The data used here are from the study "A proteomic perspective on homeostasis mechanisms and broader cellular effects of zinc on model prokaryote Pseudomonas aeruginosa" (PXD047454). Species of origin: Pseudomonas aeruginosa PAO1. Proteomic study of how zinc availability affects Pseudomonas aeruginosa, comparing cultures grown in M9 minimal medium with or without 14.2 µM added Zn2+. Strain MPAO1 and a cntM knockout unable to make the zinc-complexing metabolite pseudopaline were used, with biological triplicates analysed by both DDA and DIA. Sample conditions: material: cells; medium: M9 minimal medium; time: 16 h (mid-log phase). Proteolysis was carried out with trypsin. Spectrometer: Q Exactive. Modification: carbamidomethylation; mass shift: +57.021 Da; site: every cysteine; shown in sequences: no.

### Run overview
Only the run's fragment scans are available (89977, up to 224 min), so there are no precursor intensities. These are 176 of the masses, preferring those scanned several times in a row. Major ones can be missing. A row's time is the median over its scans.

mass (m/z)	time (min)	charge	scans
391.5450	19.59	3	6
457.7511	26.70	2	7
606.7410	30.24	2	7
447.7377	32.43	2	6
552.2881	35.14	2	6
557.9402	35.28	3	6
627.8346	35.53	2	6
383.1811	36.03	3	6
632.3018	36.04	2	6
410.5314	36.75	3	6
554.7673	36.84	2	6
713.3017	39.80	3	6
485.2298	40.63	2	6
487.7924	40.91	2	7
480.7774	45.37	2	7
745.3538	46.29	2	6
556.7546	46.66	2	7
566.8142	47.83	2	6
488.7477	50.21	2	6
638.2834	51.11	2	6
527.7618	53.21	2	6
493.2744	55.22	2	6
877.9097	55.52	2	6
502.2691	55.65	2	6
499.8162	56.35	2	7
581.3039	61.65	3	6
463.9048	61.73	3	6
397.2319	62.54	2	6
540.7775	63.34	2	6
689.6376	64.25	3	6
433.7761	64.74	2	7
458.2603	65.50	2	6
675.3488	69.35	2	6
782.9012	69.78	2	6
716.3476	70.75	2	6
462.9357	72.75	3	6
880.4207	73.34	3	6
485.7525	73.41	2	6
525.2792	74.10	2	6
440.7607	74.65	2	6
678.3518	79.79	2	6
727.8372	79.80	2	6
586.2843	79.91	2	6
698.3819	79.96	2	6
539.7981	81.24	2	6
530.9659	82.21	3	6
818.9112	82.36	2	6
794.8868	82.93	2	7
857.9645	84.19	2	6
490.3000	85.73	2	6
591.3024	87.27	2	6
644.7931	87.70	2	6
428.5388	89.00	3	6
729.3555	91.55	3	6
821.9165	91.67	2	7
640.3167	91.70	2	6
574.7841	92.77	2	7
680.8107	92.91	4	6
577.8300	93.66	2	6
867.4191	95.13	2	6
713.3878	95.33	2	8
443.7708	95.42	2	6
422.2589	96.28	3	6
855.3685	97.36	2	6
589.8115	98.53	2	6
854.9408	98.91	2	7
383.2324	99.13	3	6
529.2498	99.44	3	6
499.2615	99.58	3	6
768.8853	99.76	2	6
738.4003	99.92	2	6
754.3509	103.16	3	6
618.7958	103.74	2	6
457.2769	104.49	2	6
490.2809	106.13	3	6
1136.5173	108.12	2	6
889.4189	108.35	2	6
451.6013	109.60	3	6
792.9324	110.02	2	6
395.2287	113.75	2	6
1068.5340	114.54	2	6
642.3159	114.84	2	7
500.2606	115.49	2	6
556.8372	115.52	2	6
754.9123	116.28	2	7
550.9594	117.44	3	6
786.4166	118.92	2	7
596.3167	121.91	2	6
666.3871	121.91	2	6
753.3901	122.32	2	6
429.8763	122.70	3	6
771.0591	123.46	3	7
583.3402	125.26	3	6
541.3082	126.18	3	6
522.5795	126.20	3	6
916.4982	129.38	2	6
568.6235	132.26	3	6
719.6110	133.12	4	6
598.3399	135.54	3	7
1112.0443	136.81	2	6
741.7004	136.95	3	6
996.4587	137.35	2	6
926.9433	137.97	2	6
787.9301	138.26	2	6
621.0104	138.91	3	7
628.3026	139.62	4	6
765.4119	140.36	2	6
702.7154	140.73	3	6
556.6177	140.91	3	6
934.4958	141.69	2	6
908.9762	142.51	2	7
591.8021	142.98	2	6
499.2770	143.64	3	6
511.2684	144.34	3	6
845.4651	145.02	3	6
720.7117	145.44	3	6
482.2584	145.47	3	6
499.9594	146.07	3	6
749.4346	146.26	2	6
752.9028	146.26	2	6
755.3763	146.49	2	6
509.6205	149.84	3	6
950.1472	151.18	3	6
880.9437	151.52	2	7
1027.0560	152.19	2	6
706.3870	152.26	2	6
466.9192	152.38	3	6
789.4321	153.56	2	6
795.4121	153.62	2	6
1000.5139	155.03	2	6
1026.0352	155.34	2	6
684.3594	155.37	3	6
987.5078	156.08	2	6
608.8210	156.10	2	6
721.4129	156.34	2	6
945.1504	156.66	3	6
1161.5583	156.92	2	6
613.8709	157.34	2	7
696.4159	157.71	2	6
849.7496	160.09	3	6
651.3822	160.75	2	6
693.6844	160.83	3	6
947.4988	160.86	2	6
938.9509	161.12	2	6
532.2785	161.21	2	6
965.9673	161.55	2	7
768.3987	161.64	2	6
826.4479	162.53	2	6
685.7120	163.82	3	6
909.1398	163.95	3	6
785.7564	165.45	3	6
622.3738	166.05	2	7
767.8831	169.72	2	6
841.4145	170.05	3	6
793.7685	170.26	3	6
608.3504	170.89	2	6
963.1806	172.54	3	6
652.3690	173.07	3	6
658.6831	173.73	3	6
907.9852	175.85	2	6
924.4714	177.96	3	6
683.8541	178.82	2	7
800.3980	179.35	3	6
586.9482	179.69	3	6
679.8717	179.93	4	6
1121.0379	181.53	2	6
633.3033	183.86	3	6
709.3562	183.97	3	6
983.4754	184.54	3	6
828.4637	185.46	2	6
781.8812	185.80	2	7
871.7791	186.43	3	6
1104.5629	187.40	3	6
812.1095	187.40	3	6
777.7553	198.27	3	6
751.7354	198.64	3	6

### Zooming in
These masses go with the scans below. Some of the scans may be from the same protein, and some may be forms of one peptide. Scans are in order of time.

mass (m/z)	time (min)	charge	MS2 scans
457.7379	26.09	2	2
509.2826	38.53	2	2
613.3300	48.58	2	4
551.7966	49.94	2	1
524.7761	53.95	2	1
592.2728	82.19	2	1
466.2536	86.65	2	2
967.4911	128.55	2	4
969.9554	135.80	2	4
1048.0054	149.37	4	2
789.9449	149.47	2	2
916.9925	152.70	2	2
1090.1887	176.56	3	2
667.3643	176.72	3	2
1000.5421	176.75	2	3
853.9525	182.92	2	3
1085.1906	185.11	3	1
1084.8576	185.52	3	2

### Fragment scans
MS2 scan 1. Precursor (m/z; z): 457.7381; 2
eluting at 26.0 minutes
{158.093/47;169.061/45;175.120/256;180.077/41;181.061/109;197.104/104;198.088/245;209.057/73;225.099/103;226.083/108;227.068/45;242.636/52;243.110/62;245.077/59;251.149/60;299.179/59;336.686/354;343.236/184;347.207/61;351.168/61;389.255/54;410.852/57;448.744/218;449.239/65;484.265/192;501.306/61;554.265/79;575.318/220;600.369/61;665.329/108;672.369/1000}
Sequence: QNPGETLR (prob. 99%)
Matched peaks:
| m/z | ion |
|---|---|
| 158.093 | y1-NH3 |
| 175.120 | y1 |
| 225.099 | b2-H2O |
| 226.083 | b2-NH3 |
| 243.110 | b2 |
| 336.686 | y6++ |
| 389.255 | y3 |
| 575.318 | y5 |
| 672.369 | y6 |

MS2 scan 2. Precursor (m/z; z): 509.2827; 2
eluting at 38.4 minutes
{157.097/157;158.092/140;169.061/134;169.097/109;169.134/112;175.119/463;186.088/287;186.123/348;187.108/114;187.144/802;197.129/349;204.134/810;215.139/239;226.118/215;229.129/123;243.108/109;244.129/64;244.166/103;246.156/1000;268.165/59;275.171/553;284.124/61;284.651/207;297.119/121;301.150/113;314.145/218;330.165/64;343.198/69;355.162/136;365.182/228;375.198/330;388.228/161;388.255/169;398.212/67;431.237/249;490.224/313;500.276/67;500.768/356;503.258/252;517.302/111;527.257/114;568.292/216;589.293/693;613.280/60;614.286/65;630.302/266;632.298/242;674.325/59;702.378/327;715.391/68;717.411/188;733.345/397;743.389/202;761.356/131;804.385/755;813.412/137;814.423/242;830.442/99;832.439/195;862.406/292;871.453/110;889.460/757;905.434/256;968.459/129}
Sequence: KGDSLELAGK (prob. 99%)
Matched peaks:
| m/z | ion |
|---|---|
| 169.097 | b2-NH3 |
| 186.123 | b2 |
| 187.108 | y2-NH3 |
| 204.134 | y2 |
| 275.171 | y3 |
| 284.124 | b3-NH3 |
| 301.150 | b3 |
| 330.165 | int. SLE |
| 388.255 | y4 |
| 500.276 | precursor-H2O++ |
| 500.768 | precursor-NH3++ |
| 517.302 | y5 |
| 613.280 | b6-NH3 |
| 630.302 | b6 |
| 717.411 | y7 |
| 743.389 | b7 |
| 814.423 | b8 |
| 832.439 | y8 |
| 871.453 | b9 |
| 889.460 | y9 |
Probably co-isolated: LTATEDAAAR, charge 2, m/z 509.76; its peaks: y1 175.119, b2 215.139, y2 246.156, y4 388.228, y5 503.258, y6 632.298, y7 733.345, y8 804.385, y9 905.434

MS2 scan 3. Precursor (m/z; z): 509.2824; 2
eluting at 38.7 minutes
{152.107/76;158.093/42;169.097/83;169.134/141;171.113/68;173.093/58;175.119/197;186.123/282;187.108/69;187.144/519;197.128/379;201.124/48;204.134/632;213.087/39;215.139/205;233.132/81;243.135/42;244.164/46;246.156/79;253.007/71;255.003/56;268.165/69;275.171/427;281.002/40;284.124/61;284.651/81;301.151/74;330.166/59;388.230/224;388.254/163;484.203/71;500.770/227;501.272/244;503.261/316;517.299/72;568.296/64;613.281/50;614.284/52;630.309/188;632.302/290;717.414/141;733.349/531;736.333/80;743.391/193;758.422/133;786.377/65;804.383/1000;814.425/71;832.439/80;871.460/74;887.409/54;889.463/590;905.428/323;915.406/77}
The same precursor as scan 2 and at about the same time. Shared peaks include that scan's b9, y2, y3, y4, y5, y7, y8 and y9.
Sequence: KGDSLELAGK (prob. 99%)
Matched peaks:
| m/z | ion |
|---|---|
| 169.097 | b2-NH3 |
| 186.123 | b2 |
| 187.108 | y2-NH3 |
| 204.134 | y2 |
| 275.171 | y3 |
| 284.124 | b3-NH3 |
| 301.151 | b3 |
| 330.166 | int. SLE |
| 388.254 | y4 |
| 500.770 | precursor-NH3++ |
| 501.272 | b5 |
| 517.299 | y5 |
| 613.281 | b6-NH3 |
| 630.309 | b6 |
| 717.414 | y7 |
| 743.391 | b7 |
| 814.425 | b8 |
| 832.439 | y8 |
| 871.460 | b9 |
| 889.463 | y9 |
Probably co-isolated: LTATEDAAAR, charge 2, m/z 509.76; its peaks: y1 175.119, b2 215.139, y2 246.156, y4 388.230, y5 503.261, y6 632.302, y7 733.349, y8 804.383, y9 905.428

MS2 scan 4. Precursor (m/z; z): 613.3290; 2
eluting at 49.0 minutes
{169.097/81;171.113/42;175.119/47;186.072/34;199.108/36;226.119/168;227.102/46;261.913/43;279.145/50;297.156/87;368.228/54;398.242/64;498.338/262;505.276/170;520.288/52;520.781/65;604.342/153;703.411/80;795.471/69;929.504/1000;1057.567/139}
Sequence: APQPEVVATASR (prob. 99%)
Matched peaks:
| m/z | ion |
|---|---|
| 169.097 | b2 |
| 171.113 | int. VA |
| 175.119 | y1 |
| 199.108 | int. PE-CO |
| 226.119 | int. PQ |
| 227.102 | int. PE |
| 279.145 | b3-H2O |
| 297.156 | b3 |
| 505.276 | y5 |
| 604.342 | y6 |
| 703.411 | y7 |
| 929.504 | y9 |
| 1057.567 | y10 |

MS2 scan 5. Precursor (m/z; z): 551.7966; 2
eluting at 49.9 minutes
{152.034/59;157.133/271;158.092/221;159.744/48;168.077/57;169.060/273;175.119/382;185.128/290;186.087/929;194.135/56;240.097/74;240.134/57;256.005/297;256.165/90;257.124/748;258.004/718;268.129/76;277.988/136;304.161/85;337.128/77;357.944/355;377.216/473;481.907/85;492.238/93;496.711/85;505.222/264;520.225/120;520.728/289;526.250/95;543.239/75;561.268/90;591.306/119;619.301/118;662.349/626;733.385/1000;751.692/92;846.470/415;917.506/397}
Sequence: GQALAAVDTTR (prob. 99%)
Matched peaks:
| m/z | ion |
|---|---|
| 157.133 | int. AL-CO |
| 158.092 | a2 |
| 168.077 | b2-H2O |
| 169.060 | b2-NH3 |
| 175.119 | y1 |
| 185.128 | int. AL |
| 186.087 | b2 |
| 240.097 | b3-NH3 |
| 256.165 | int. ALA |
| 257.124 | b3 |
| 377.216 | y3 |
| 492.238 | y4 |
| 591.306 | y5 |
| 662.349 | y6 |
| 733.385 | y7 |
| 846.470 | y8 |
| 917.506 | y9 |

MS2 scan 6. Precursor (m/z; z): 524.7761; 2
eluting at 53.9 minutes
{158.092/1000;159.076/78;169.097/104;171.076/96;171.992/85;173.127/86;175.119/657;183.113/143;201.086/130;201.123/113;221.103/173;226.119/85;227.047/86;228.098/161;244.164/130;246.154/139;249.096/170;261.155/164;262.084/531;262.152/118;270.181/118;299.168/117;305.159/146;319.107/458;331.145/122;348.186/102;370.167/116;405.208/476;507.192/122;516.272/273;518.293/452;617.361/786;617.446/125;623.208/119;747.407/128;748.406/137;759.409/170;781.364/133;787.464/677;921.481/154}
Sequence: TCGIVLGSNK (prob. 99%)
Matched peaks:
| m/z | ion |
|---|---|
| 261.155 | y2 |
| 262.084 | b2 |
| 270.181 | int. GIV |
| 319.107 | b3 |
| 331.145 | int. CGI |
| 348.186 | y3 |
| 405.208 | y4 |
| 518.293 | y5 |
| 617.361 | y6 |
| 787.464 | y8 |

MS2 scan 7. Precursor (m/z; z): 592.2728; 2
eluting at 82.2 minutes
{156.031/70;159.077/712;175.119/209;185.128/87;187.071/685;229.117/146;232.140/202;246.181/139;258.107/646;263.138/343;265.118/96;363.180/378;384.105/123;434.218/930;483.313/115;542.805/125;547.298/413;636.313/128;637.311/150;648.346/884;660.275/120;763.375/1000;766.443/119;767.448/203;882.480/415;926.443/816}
Sequence: AGEYDTLAMGR (prob. 99%)
Matched peaks:
| m/z | ion |
|---|---|
| 159.077 | int. GE-CO |
| 175.119 | y1 |
| 185.128 | int. LA |
| 187.071 | int. GE |
| 232.140 | y2 |
| 258.107 | b3 |
| 363.180 | y3 |
| 434.218 | y4 |
| 547.298 | y5 |
| 648.346 | y6 |
| 763.375 | y7 |
| 926.443 | y8 |

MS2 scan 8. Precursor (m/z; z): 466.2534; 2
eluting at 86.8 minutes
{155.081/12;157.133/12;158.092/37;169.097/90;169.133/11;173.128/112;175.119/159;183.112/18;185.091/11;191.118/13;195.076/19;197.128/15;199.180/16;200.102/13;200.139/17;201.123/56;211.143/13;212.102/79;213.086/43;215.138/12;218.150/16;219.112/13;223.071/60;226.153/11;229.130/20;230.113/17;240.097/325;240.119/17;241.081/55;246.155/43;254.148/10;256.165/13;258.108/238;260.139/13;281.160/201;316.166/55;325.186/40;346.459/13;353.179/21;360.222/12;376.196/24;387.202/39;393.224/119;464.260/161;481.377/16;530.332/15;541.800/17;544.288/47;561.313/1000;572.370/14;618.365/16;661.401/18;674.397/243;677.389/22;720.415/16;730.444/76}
Sequence: EQLPAFAR (prob. 99%)
Matched peaks:
| m/z | ion |
|---|---|
| 158.092 | y1-NH3 |
| 169.097 | int. PA |
| 175.119 | y1 |
| 191.118 | int. AF-CO |
| 211.143 | int. LP |
| 219.112 | int. AF |
| 229.130 | y2-NH3 |
| 230.113 | a2 |
| 240.097 | b2-H2O |
| 241.081 | b2-NH3 |
| 246.155 | y2 |
| 258.108 | b2 |
| 281.160 | y5++ |
| 316.166 | int. PAF |
| 353.179 | b3-H2O |
| 376.196 | y3-NH3 |
| 387.202 | int. PAFA |
| 393.224 | y3 |
| 464.260 | y4 |
| 544.288 | y5-NH3 |
| 561.313 | y5 |
| 674.397 | y6 |

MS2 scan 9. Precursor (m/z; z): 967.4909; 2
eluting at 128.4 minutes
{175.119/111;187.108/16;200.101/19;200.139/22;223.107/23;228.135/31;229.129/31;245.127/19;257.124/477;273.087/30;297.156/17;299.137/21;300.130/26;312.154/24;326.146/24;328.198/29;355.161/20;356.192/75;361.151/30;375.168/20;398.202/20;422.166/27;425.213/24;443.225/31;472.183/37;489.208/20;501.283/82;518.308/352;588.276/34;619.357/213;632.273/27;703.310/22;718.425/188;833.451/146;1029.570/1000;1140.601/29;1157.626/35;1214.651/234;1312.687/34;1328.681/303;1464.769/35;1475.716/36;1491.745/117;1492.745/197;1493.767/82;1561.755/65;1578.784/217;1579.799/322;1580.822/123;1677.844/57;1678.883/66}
Sequence: GAQVSYNGQPVDVTPFVR (prob. 99%)
Matched peaks:
| m/z | ion |
|---|---|
| 175.119 | y1 |
| 187.108 | int. VS |
| 200.101 | int. AQ |
| 200.139 | int. QV-CO |
| 228.135 | int. QV |
| 229.129 | a3 |
| 245.127 | int. PF |
| 257.124 | b3 |
| 300.130 | int. NGQ |
| 312.154 | int. PVD |
| 328.198 | a4 |
| 356.192 | b4 |
| 422.166 | int. SYNG |
| 425.213 | b5-H2O |
| 443.225 | b5 |
| 501.283 | y4-NH3 |
| 518.308 | y4 |
| 588.276 | b6-H2O |
| 619.357 | y5 |
| 703.310 | b7-NH3 |
| 718.425 | y6 |
| 833.451 | y7 |
| 1029.570 | y9 |
| 1140.601 | y10-NH3 |
| 1157.626 | y10 |
| 1214.651 | y11 |
| 1328.681 | y12 |
| 1491.745 | y13 |
| 1492.745 | y13 isotope |
| 1561.755 | y14-NH3 |
| 1578.784 | y14 |
| 1579.799 | y14 isotope |
| 1677.844 | y15 |

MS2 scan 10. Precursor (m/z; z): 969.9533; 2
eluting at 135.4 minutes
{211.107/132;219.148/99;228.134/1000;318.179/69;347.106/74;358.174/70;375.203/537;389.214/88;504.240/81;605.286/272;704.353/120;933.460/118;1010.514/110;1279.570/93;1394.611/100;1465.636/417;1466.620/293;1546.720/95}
Sequence: VQFVADCWTQVTDANGK (prob. 99%)
Matched peaks:
| m/z | ion |
|---|---|
| 211.107 | b2-NH3 |
| 228.134 | b2 |
| 318.179 | y3 |
| 358.174 | b3-NH3 |
| 375.203 | b3 |
| 389.214 | y4 |
| 504.240 | y5 |
| 605.286 | y6 |
| 704.353 | y7 |
| 933.460 | y9 |
| 1279.570 | y11 |
| 1394.611 | y12 |
| 1465.636 | y13 |

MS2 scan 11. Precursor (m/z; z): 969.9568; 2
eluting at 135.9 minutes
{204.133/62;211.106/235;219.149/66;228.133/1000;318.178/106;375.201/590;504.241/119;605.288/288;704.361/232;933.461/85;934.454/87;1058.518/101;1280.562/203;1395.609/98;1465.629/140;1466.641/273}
The same precursor as scan 10. Recurring here: that scan's b2, b3, y3, y5, y6, y7, y9 and y13.
Sequence: VQFVADCWTQVTDANGK (prob. 99%)
Matched peaks:
| m/z | ion |
|---|---|
| 204.133 | y2 |
| 211.106 | b2-NH3 |
| 228.133 | b2 |
| 318.178 | y3 |
| 375.201 | b3 |
| 504.241 | y5 |
| 605.288 | y6 |
| 704.361 | y7 |
| 933.461 | y9 |
| 1465.629 | y13 |

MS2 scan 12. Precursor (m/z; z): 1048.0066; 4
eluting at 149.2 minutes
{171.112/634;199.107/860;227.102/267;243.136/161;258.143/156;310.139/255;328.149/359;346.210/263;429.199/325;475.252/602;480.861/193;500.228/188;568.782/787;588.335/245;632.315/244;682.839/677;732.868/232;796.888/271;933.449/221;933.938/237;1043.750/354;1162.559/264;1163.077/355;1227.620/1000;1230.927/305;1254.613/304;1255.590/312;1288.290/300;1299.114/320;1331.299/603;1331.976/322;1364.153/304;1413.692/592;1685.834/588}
Sequence: TPETAGLSLEHVEVESADGTTEIHTLDEPEDQAVIEAQK (prob. 90%)
Matched peaks:
| m/z | ion |
|---|---|
| 171.112 | a2 |
| 199.107 | b2 |
| 227.102 | int. PE |
| 243.136 | int. LE |
| 258.143 | y2-NH3 |
| 310.139 | b3-H2O |
| 328.149 | b3 |
| 346.210 | y3 |
| 429.199 | b4 |
| 475.252 | y4 |
| 500.228 | b5 |
| 568.782 | b11++ |
| 588.335 | y5 |
| 682.839 | b13++ |
| 796.888 | b15++ |
| 933.449 | b18++ |
| 1043.750 | precursor-NH3++++ |
| 1162.559 | y21++ |
| 1227.620 | y11 |
| 1255.590 | y23++ |
| 1299.114 | y24++ |
| 1685.834 | y15 |

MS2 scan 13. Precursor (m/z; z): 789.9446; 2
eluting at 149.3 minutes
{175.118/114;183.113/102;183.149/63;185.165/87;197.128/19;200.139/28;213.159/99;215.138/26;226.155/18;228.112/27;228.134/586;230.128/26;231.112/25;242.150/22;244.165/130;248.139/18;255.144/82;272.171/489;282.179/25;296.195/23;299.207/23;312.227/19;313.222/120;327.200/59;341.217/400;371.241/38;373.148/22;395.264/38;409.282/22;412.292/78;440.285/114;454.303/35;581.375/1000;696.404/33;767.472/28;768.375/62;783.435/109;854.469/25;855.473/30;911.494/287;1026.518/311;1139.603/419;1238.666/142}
Sequence: GAVLVLDGASDPLVPR (prob. 99%)
Matched peaks:
| m/z | ion |
|---|---|
| 175.118 | y1 |
| 185.165 | int. VL-CO |
| 197.128 | int. VP |
| 200.139 | a3 |
| 213.159 | int. VL |
| 228.134 | b3 |
| 255.144 | y2-NH3 |
| 272.171 | y2 |
| 312.227 | int. VLV |
| 313.222 | a4 |
| 341.217 | b4 |
| 371.241 | y3 |
| 412.292 | a5 |
| 440.285 | b5 |
| 581.375 | y5 |
| 696.404 | y6 |
| 783.435 | y7 |
| 854.469 | y8 |
| 911.494 | y9 |
| 1026.518 | y10 |
| 1139.603 | y11 |
| 1238.666 | y12 |

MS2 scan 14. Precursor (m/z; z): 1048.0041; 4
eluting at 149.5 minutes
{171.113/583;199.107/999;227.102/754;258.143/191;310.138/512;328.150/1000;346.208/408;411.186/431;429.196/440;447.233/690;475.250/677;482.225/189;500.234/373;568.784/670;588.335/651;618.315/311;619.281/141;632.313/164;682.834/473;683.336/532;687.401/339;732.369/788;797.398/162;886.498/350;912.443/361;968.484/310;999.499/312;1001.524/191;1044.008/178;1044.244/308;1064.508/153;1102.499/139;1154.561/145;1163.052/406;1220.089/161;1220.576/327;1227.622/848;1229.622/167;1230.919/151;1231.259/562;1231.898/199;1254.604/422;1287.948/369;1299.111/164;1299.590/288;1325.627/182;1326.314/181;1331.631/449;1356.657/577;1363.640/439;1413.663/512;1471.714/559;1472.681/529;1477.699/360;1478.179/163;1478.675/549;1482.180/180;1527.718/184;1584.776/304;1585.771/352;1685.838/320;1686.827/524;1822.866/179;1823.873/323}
Same precursor as scan 12 and at about the same time. The peaks in common include scan 12's b11++, b13++, y3, y4, y5, y11, y15 and y24++.
Sequence: TPETAGLSLEHVEVESADGTTEIHTLDEPEDQAVIEAQK (prob. 98%)
Matched peaks:
| m/z | ion |
|---|---|
| 171.113 | a2 |
| 199.107 | b2 |
| 227.102 | int. PE |
| 258.143 | y2-NH3 |
| 310.138 | b3-H2O |
| 328.150 | b3 |
| 346.208 | y3 |
| 411.186 | b4-H2O |
| 429.196 | b4 |
| 475.250 | y4 |
| 482.225 | b5-H2O |
| 500.234 | b5 |
| 568.784 | b11++ |
| 588.335 | y5 |
| 618.315 | b12++ |
| 682.834 | b13++ |
| 683.336 | b13++ isotope |
| 687.401 | y6 |
| 732.369 | b14++ |
| 886.498 | y8 |
| 968.484 | y17++ |
| 999.499 | b10 |
| 1001.524 | y9 |
| 1220.089 | y22++ |
| 1227.622 | y11 |
| 1287.948 | y36+++ |
| 1299.111 | y24++ |
| 1356.657 | y12 |
| 1363.640 | y25++ |
| 1472.681 | b28-H2O++ |
| 1477.699 | y27++ |
| 1584.776 | y14 |
| 1585.771 | y14 isotope |
| 1685.838 | y15 |
| 1686.827 | y15 isotope |
| 1822.866 | y16 |
| 1823.873 | y16 isotope |

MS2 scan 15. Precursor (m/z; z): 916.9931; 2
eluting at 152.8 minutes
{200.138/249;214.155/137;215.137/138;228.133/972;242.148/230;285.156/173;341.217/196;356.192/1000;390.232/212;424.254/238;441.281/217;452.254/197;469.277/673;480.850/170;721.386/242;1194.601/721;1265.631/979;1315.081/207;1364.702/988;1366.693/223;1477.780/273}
Sequence: AGVQIVATDLSGSMLTAAK (prob. 90%)
Matched peaks:
| m/z | ion |
|---|---|
| 200.138 | a3 |
| 214.155 | int. QI-CO |
| 215.137 | int. LT |
| 228.133 | b3 |
| 242.148 | int. QI |
| 285.156 | int. GVQ |
| 341.217 | int. VQI |
| 356.192 | b4 |
| 390.232 | y4 |
| 441.281 | a5 |
| 452.254 | b5-NH3 |
| 469.277 | b5 |
| 721.386 | y7 |
| 1194.601 | y12 |
| 1265.631 | y13 |
| 1364.702 | y14 |
| 1477.780 | y15 |

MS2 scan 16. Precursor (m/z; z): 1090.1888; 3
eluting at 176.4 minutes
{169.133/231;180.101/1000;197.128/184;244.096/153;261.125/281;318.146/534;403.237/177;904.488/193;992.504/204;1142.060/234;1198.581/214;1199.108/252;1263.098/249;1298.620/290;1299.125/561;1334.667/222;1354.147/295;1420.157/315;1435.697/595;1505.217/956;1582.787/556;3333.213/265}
Sequence: LM(+15.99)GLDQAELVNSFDHFTGTNASGSTVQSLGR (prob. 60%)
Matched peaks:
| m/z | ion |
|---|---|
| 197.128 | b2-CH4SO |
| 261.125 | b2 |
| 318.146 | b3 |
| 904.488 | y9 |
| 1334.667 | y14 |
| 1435.697 | y15 |
| 1582.787 | y16 |

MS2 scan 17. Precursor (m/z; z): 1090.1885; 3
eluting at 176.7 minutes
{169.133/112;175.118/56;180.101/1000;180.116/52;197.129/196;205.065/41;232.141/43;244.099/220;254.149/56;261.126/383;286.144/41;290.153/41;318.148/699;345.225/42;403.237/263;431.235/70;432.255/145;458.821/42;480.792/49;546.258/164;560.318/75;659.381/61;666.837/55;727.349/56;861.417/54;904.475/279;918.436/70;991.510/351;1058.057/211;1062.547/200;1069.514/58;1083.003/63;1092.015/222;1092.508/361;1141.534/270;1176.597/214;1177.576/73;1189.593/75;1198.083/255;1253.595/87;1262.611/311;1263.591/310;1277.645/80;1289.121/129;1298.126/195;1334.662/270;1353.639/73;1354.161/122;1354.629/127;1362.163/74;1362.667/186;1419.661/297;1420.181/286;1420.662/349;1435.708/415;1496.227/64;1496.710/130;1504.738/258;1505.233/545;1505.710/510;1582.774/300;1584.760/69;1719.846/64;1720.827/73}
Sequence: LM(+15.99)GLDQAELVNSFDHFTGTNASGSTVQSLGR (prob. 99%)
Matched peaks:
| m/z | ion |
|---|---|
| 175.118 | y1 |
| 197.129 | b2-CH4SO |
| 205.065 | int. M(+15.99)G |
| 232.141 | y2 |
| 254.149 | b3-CH4SO |
| 261.126 | b2 |
| 290.153 | a3 |
| 318.148 | b3 |
| 345.225 | y3 |
| 403.237 | a4 |
| 431.235 | b4 |
| 432.255 | y4 |
| 546.258 | b5 |
| 560.318 | y5 |
| 659.381 | y6 |
| 727.349 | b7-H2O |
| 904.475 | y9 |
| 991.510 | y10 |
| 1062.547 | y11 |
| 1069.514 | b10-NH3 |
| 1083.003 | y21-H2O++ |
| 1092.015 | y21++ |
| 1092.508 | y21++ isotope |
| 1141.534 | y22++ |
| 1176.597 | y12 |
| 1189.593 | y23-NH3++ |
| 1198.083 | y23++ |
| 1253.595 | y24-H2O++ |
| 1262.611 | y24++ |
| 1277.645 | y13 |
| 1289.121 | y25-H2O++ |
| 1298.126 | y25++ |
| 1334.662 | y14 |
| 1353.639 | y26-NH3++ |
| 1362.163 | y26++ |
| 1362.667 | y26++ isotope |
| 1419.661 | y27++ |
| 1435.708 | y15 |
| 1496.227 | y29-NH3++ |
| 1504.738 | y29++ |
| 1505.233 | y29++ isotope |
| 1582.774 | y16 |
| 1719.846 | y17 |

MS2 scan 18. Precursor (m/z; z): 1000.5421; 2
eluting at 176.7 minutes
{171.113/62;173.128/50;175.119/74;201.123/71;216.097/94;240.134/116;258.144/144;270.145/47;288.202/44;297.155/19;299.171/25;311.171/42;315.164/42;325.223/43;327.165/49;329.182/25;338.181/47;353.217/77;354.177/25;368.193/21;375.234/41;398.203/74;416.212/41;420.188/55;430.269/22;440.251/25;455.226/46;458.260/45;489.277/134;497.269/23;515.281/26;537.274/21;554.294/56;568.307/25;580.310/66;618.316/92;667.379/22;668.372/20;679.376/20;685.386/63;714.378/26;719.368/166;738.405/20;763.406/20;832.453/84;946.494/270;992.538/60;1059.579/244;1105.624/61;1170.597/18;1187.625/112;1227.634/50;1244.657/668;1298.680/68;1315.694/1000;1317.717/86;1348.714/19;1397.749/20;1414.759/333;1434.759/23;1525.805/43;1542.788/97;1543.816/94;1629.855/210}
Sequence: GLSLSQVAGQLNLTENSLR (prob. 99%)
Matched peaks:
| m/z | ion |
|---|---|
| 171.113 | b2 |
| 173.128 | int. LS-CO |
| 175.119 | y1 |
| 201.123 | int. LS |
| 216.097 | int. SQ |
| 240.134 | b3-H2O |
| 258.144 | b3 |
| 288.202 | y2 |
| 297.155 | int. SQV-H2O |
| 299.171 | int. QVA |
| 311.171 | int. LSQ-H2O |
| 315.164 | int. SQV |
| 329.182 | int. LSQ |
| 353.217 | b4-H2O |
| 375.234 | y3 |
| 416.212 | int. SLSQ |
| 440.251 | b5-H2O |
| 458.260 | b5 |
| 489.277 | y4 |
| 568.307 | b6-H2O |
| 618.316 | y5 |
| 667.379 | b7-H2O |
| 685.386 | b7 |
| 719.368 | y6 |
| 763.406 | y14-NH3++ |
| 832.453 | y7 |
| 946.494 | y8 |
| 1059.579 | y9 |
| 1187.625 | y10 |
| 1227.634 | y11-NH3 |
| 1244.657 | y11 |
| 1315.694 | y12 |
| 1414.759 | y13 |
| 1525.805 | y14-NH3 |
| 1629.855 | y15 |

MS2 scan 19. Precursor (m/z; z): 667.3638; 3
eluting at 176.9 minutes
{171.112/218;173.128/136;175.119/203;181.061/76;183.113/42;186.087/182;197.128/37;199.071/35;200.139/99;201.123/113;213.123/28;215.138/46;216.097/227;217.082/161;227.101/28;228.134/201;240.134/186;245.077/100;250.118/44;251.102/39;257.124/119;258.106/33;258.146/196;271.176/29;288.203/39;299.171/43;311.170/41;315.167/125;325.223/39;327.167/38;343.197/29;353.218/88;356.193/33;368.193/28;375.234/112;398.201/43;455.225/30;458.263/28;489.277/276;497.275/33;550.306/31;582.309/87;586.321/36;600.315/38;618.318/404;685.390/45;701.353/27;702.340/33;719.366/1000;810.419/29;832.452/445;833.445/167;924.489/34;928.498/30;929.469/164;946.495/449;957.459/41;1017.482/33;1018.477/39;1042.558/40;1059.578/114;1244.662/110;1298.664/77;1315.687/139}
Same neutral mass as scan 18, in a different charge state and at about the same time. Shared peaks include scan 18's y4, y5, y6, y7, y8, y9, y11 and y12.
Sequence: GLSLSQVAGQLNLTENSLR (prob. 99%)
Matched peaks:
| m/z | ion |
|---|---|
| 171.112 | b2 |
| 173.128 | int. LS-CO |
| 175.119 | y1 |
| 183.113 | int. LS-H2O |
| 186.087 | int. GQ |
| 197.128 | int. LT-H2O |
| 200.139 | int. QV-CO |
| 201.123 | int. LS |
| 215.138 | int. LT |
| 216.097 | int. SQ |
| 228.134 | int. QV |
| 240.134 | b3-H2O |
| 257.124 | int. AGQ |
| 258.146 | b3 |
| 271.176 | y2-NH3 |
| 288.203 | y2 |
| 299.171 | int. QVA |
| 315.167 | int. SQV |
| 353.218 | b4-H2O |
| 356.193 | int. QLN |
| 375.234 | y3 |
| 458.263 | b5 |
| 489.277 | y4 |
| 586.321 | b6 |
| 600.315 | y5-H2O |
| 618.318 | y5 |
| 685.390 | b7 |
| 701.353 | y6-H2O |
| 702.340 | y6-NH3 |
| 719.366 | y6 |
| 832.452 | y7 |
| 924.489 | b10-NH3 |
| 929.469 | y8-NH3 |
| 946.495 | y8 |
| 1042.558 | y9-NH3 |
| 1059.578 | y9 |
| 1244.662 | y11 |
| 1298.664 | y12-NH3 |
| 1315.687 | y12 |

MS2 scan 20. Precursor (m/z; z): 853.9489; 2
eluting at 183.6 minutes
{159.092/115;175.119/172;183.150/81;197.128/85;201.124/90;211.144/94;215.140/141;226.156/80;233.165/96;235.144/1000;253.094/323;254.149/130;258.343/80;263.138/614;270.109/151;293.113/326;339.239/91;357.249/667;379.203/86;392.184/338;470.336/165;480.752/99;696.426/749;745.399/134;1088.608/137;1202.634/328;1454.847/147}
Sequence: VYELDDYLPELPLK (prob. 90%)
Matched peaks:
| m/z | ion |
|---|---|
| 183.150 | int. LP-CO |
| 211.144 | int. LP |
| 235.144 | a2 |
| 263.138 | b2 |
| 293.113 | int. YE |
| 339.239 | y3-H2O |
| 357.249 | y3 |
| 392.184 | b3 |
| 470.336 | y4 |
| 696.426 | y6 |
| 1202.634 | y10 |

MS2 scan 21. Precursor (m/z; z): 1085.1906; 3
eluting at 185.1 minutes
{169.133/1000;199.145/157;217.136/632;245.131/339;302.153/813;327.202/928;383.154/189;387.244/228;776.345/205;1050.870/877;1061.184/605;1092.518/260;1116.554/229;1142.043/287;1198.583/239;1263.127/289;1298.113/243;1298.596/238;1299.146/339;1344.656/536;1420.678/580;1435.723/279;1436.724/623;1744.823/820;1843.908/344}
Sequence: LMGLDQAELVN(+0.98)SFDHFTGTNASGSTVQSLGR (prob. 50%); or LMGLDQAELVNSFDHFTGTN(+0.98)ASGSTVQSLGR (prob. 25%)
Matched peaks for the first candidate:
| m/z | ion |
|---|---|
| 217.136 | a2 |
| 245.131 | b2 |
| 302.153 | b3 |
| 1092.518 | y21++ |
| 1142.043 | y22++ |
| 1198.583 | y23++ |
| 1263.127 | y24++ |
| 1298.113 | b25++ |
| 1298.596 | y25++ |
| 1435.723 | y15 |

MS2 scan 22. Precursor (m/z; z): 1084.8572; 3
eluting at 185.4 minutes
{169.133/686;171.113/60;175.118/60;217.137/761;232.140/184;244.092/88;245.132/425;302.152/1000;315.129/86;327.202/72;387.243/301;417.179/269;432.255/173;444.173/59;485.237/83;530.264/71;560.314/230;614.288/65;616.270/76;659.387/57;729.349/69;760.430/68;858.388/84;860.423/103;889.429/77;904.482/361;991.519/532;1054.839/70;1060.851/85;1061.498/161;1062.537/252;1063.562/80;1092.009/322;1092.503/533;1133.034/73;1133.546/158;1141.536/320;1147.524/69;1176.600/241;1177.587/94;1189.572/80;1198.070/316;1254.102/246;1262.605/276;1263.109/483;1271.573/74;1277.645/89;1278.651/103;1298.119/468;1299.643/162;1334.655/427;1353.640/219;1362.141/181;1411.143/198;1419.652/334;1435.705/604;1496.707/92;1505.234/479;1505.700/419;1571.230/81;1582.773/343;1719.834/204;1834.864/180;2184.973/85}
Relative to scan 17, this peptide measures about 15.99 Da lighter. Shared peaks include scan 17's y17, y21++, y22++, y23++, y24++, y25++, y26++ and y27++. Moved by the same mass: that scan's b2 to 245.132, b3 to 302.152, b5 to 530.264.
Sequence: LMGLDQAELVNSFDHFTGTNASGSTVQSLGR (prob. 99%)
Matched peaks:
| m/z | ion |
|---|---|
| 171.113 | int. GL |
| 175.118 | y1 |
| 217.137 | a2 |
| 232.140 | y2 |
| 244.092 | int. DQ |
| 245.132 | b2 |
| 302.152 | b3 |
| 315.129 | int. DQA |
| 327.202 | int. LVN |
| 417.179 | int. MGLD |
| 432.255 | y4 |
| 444.173 | int. DQAE |
| 530.264 | b5 |
| 560.314 | y5 |
| 659.387 | y6 |
| 729.349 | b7 |
| 760.430 | y7 |
| 858.388 | b8 |
| 860.423 | y17++ |
| 904.482 | y9 |
| 991.519 | y10 |
| 1062.537 | y11 |
| 1092.009 | y21++ |
| 1092.503 | y21++ isotope |
| 1133.034 | y22-NH3++ |
| 1133.546 | y22-NH3++ isotope |
| 1141.536 | y22++ |
| 1176.600 | y12 |
| 1189.572 | y23-NH3++ |
| 1198.070 | y23++ |
| 1254.102 | y24-NH3++ |
| 1262.605 | y24++ |
| 1263.109 | y24++ isotope |
| 1277.645 | y13 |
| 1278.651 | y13 isotope |
| 1298.119 | y25++ |
| 1334.655 | y14 |
| 1353.640 | y26-NH3++ |
| 1362.141 | y26++ |
| 1411.143 | b27++ |
| 1419.652 | y27++ |
| 1435.705 | y15 |
| 1582.773 | y16 |
| 1719.834 | y17 |
| 1834.864 | y18 |

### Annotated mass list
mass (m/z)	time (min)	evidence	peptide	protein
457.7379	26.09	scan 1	QNPGETLR	HTH cro/C1-type domain-containing protein (Q9HXJ3)
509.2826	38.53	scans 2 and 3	KGDSLELAGK	HTH cro/C1-type domain-containing protein (Q9HXJ3)
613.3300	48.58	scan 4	APQPEVVATASR	HTH cro/C1-type domain-containing protein (Q9HXJ3)
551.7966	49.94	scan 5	GQALAAVDTTR	Dienelactone hydrolase domain-containing protein (Q9I3C4)
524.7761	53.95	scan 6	TCGIVLGSNK	cheR1
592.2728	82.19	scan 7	AGEYDTLAMGR	cheR1
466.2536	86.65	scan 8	EQLPAFAR	Dienelactone hydrolase domain-containing protein (Q9I3C4)
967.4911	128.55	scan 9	GAQVSYNGQPVDVTPFVR	HTH cro/C1-type domain-containing protein (Q9HXJ3)
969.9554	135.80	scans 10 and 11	VQFVADCWTQVTDANGK	HTH cro/C1-type domain-containing protein (Q9HXJ3)
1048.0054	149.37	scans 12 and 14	TPETAGLSLEHVEVESADGTTEIHTLDEPEDQAVIEAQK	HTH cro/C1-type domain-containing protein (Q9HXJ3)
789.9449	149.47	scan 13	GAVLVLDGASDPLVPR	Dienelactone hydrolase domain-containing protein (Q9I3C4)
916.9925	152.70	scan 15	AGVQIVATDLSGSMLTAAK	cheR1
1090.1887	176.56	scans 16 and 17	LM(+15.99)GLDQAELVNSFDHFTGTNASGSTVQSLGR	HTH cro/C1-type domain-containing protein (Q9HXJ3)
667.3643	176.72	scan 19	GLSLSQVAGQLNLTENSLR	HTH cro/C1-type domain-containing protein (Q9HXJ3)
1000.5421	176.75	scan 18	GLSLSQVAGQLNLTENSLR	HTH cro/C1-type domain-containing protein (Q9HXJ3)
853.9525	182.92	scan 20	VYELDDYLPELPLK	fgtA
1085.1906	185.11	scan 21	LMGLDQAELVN(+0.98)SFDHFTGTNASGSTVQSLGR (only a guess)	HTH cro/C1-type domain-containing protein (Q9HXJ3), if the peptide is right
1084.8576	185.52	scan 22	LMGLDQAELVNSFDHFTGTNASGSTVQSLGR	HTH cro/C1-type domain-containing protein (Q9HXJ3)

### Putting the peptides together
- Scans 1, 2, 3, 4, 9, 10, 11, 12, 14, 17, 18, 19 and 22: 8 peptides of HTH cro/C1-type domain-containing protein (PA3804, Q9HXJ3). These scans cover residues 4-23, 30-48, 74-104, 142-180, 274-290, 299-308 and 320-337 of its 347 residues. Scans 16 and 21 may belong here too.
- Scans 5, 8 and 13: 3 peptides of Dienelactone hydrolase domain-containing protein (PA1597, Q9I3C4). These scans cover residues 107-117 and 163-186 of its 241 residues.
- Scans 6, 7 and 15: 3 peptides of Chemotaxis protein methyltransferase 1 (cheR1, O87131). These scans cover residues 18-27 and 136-165 of its 274 residues.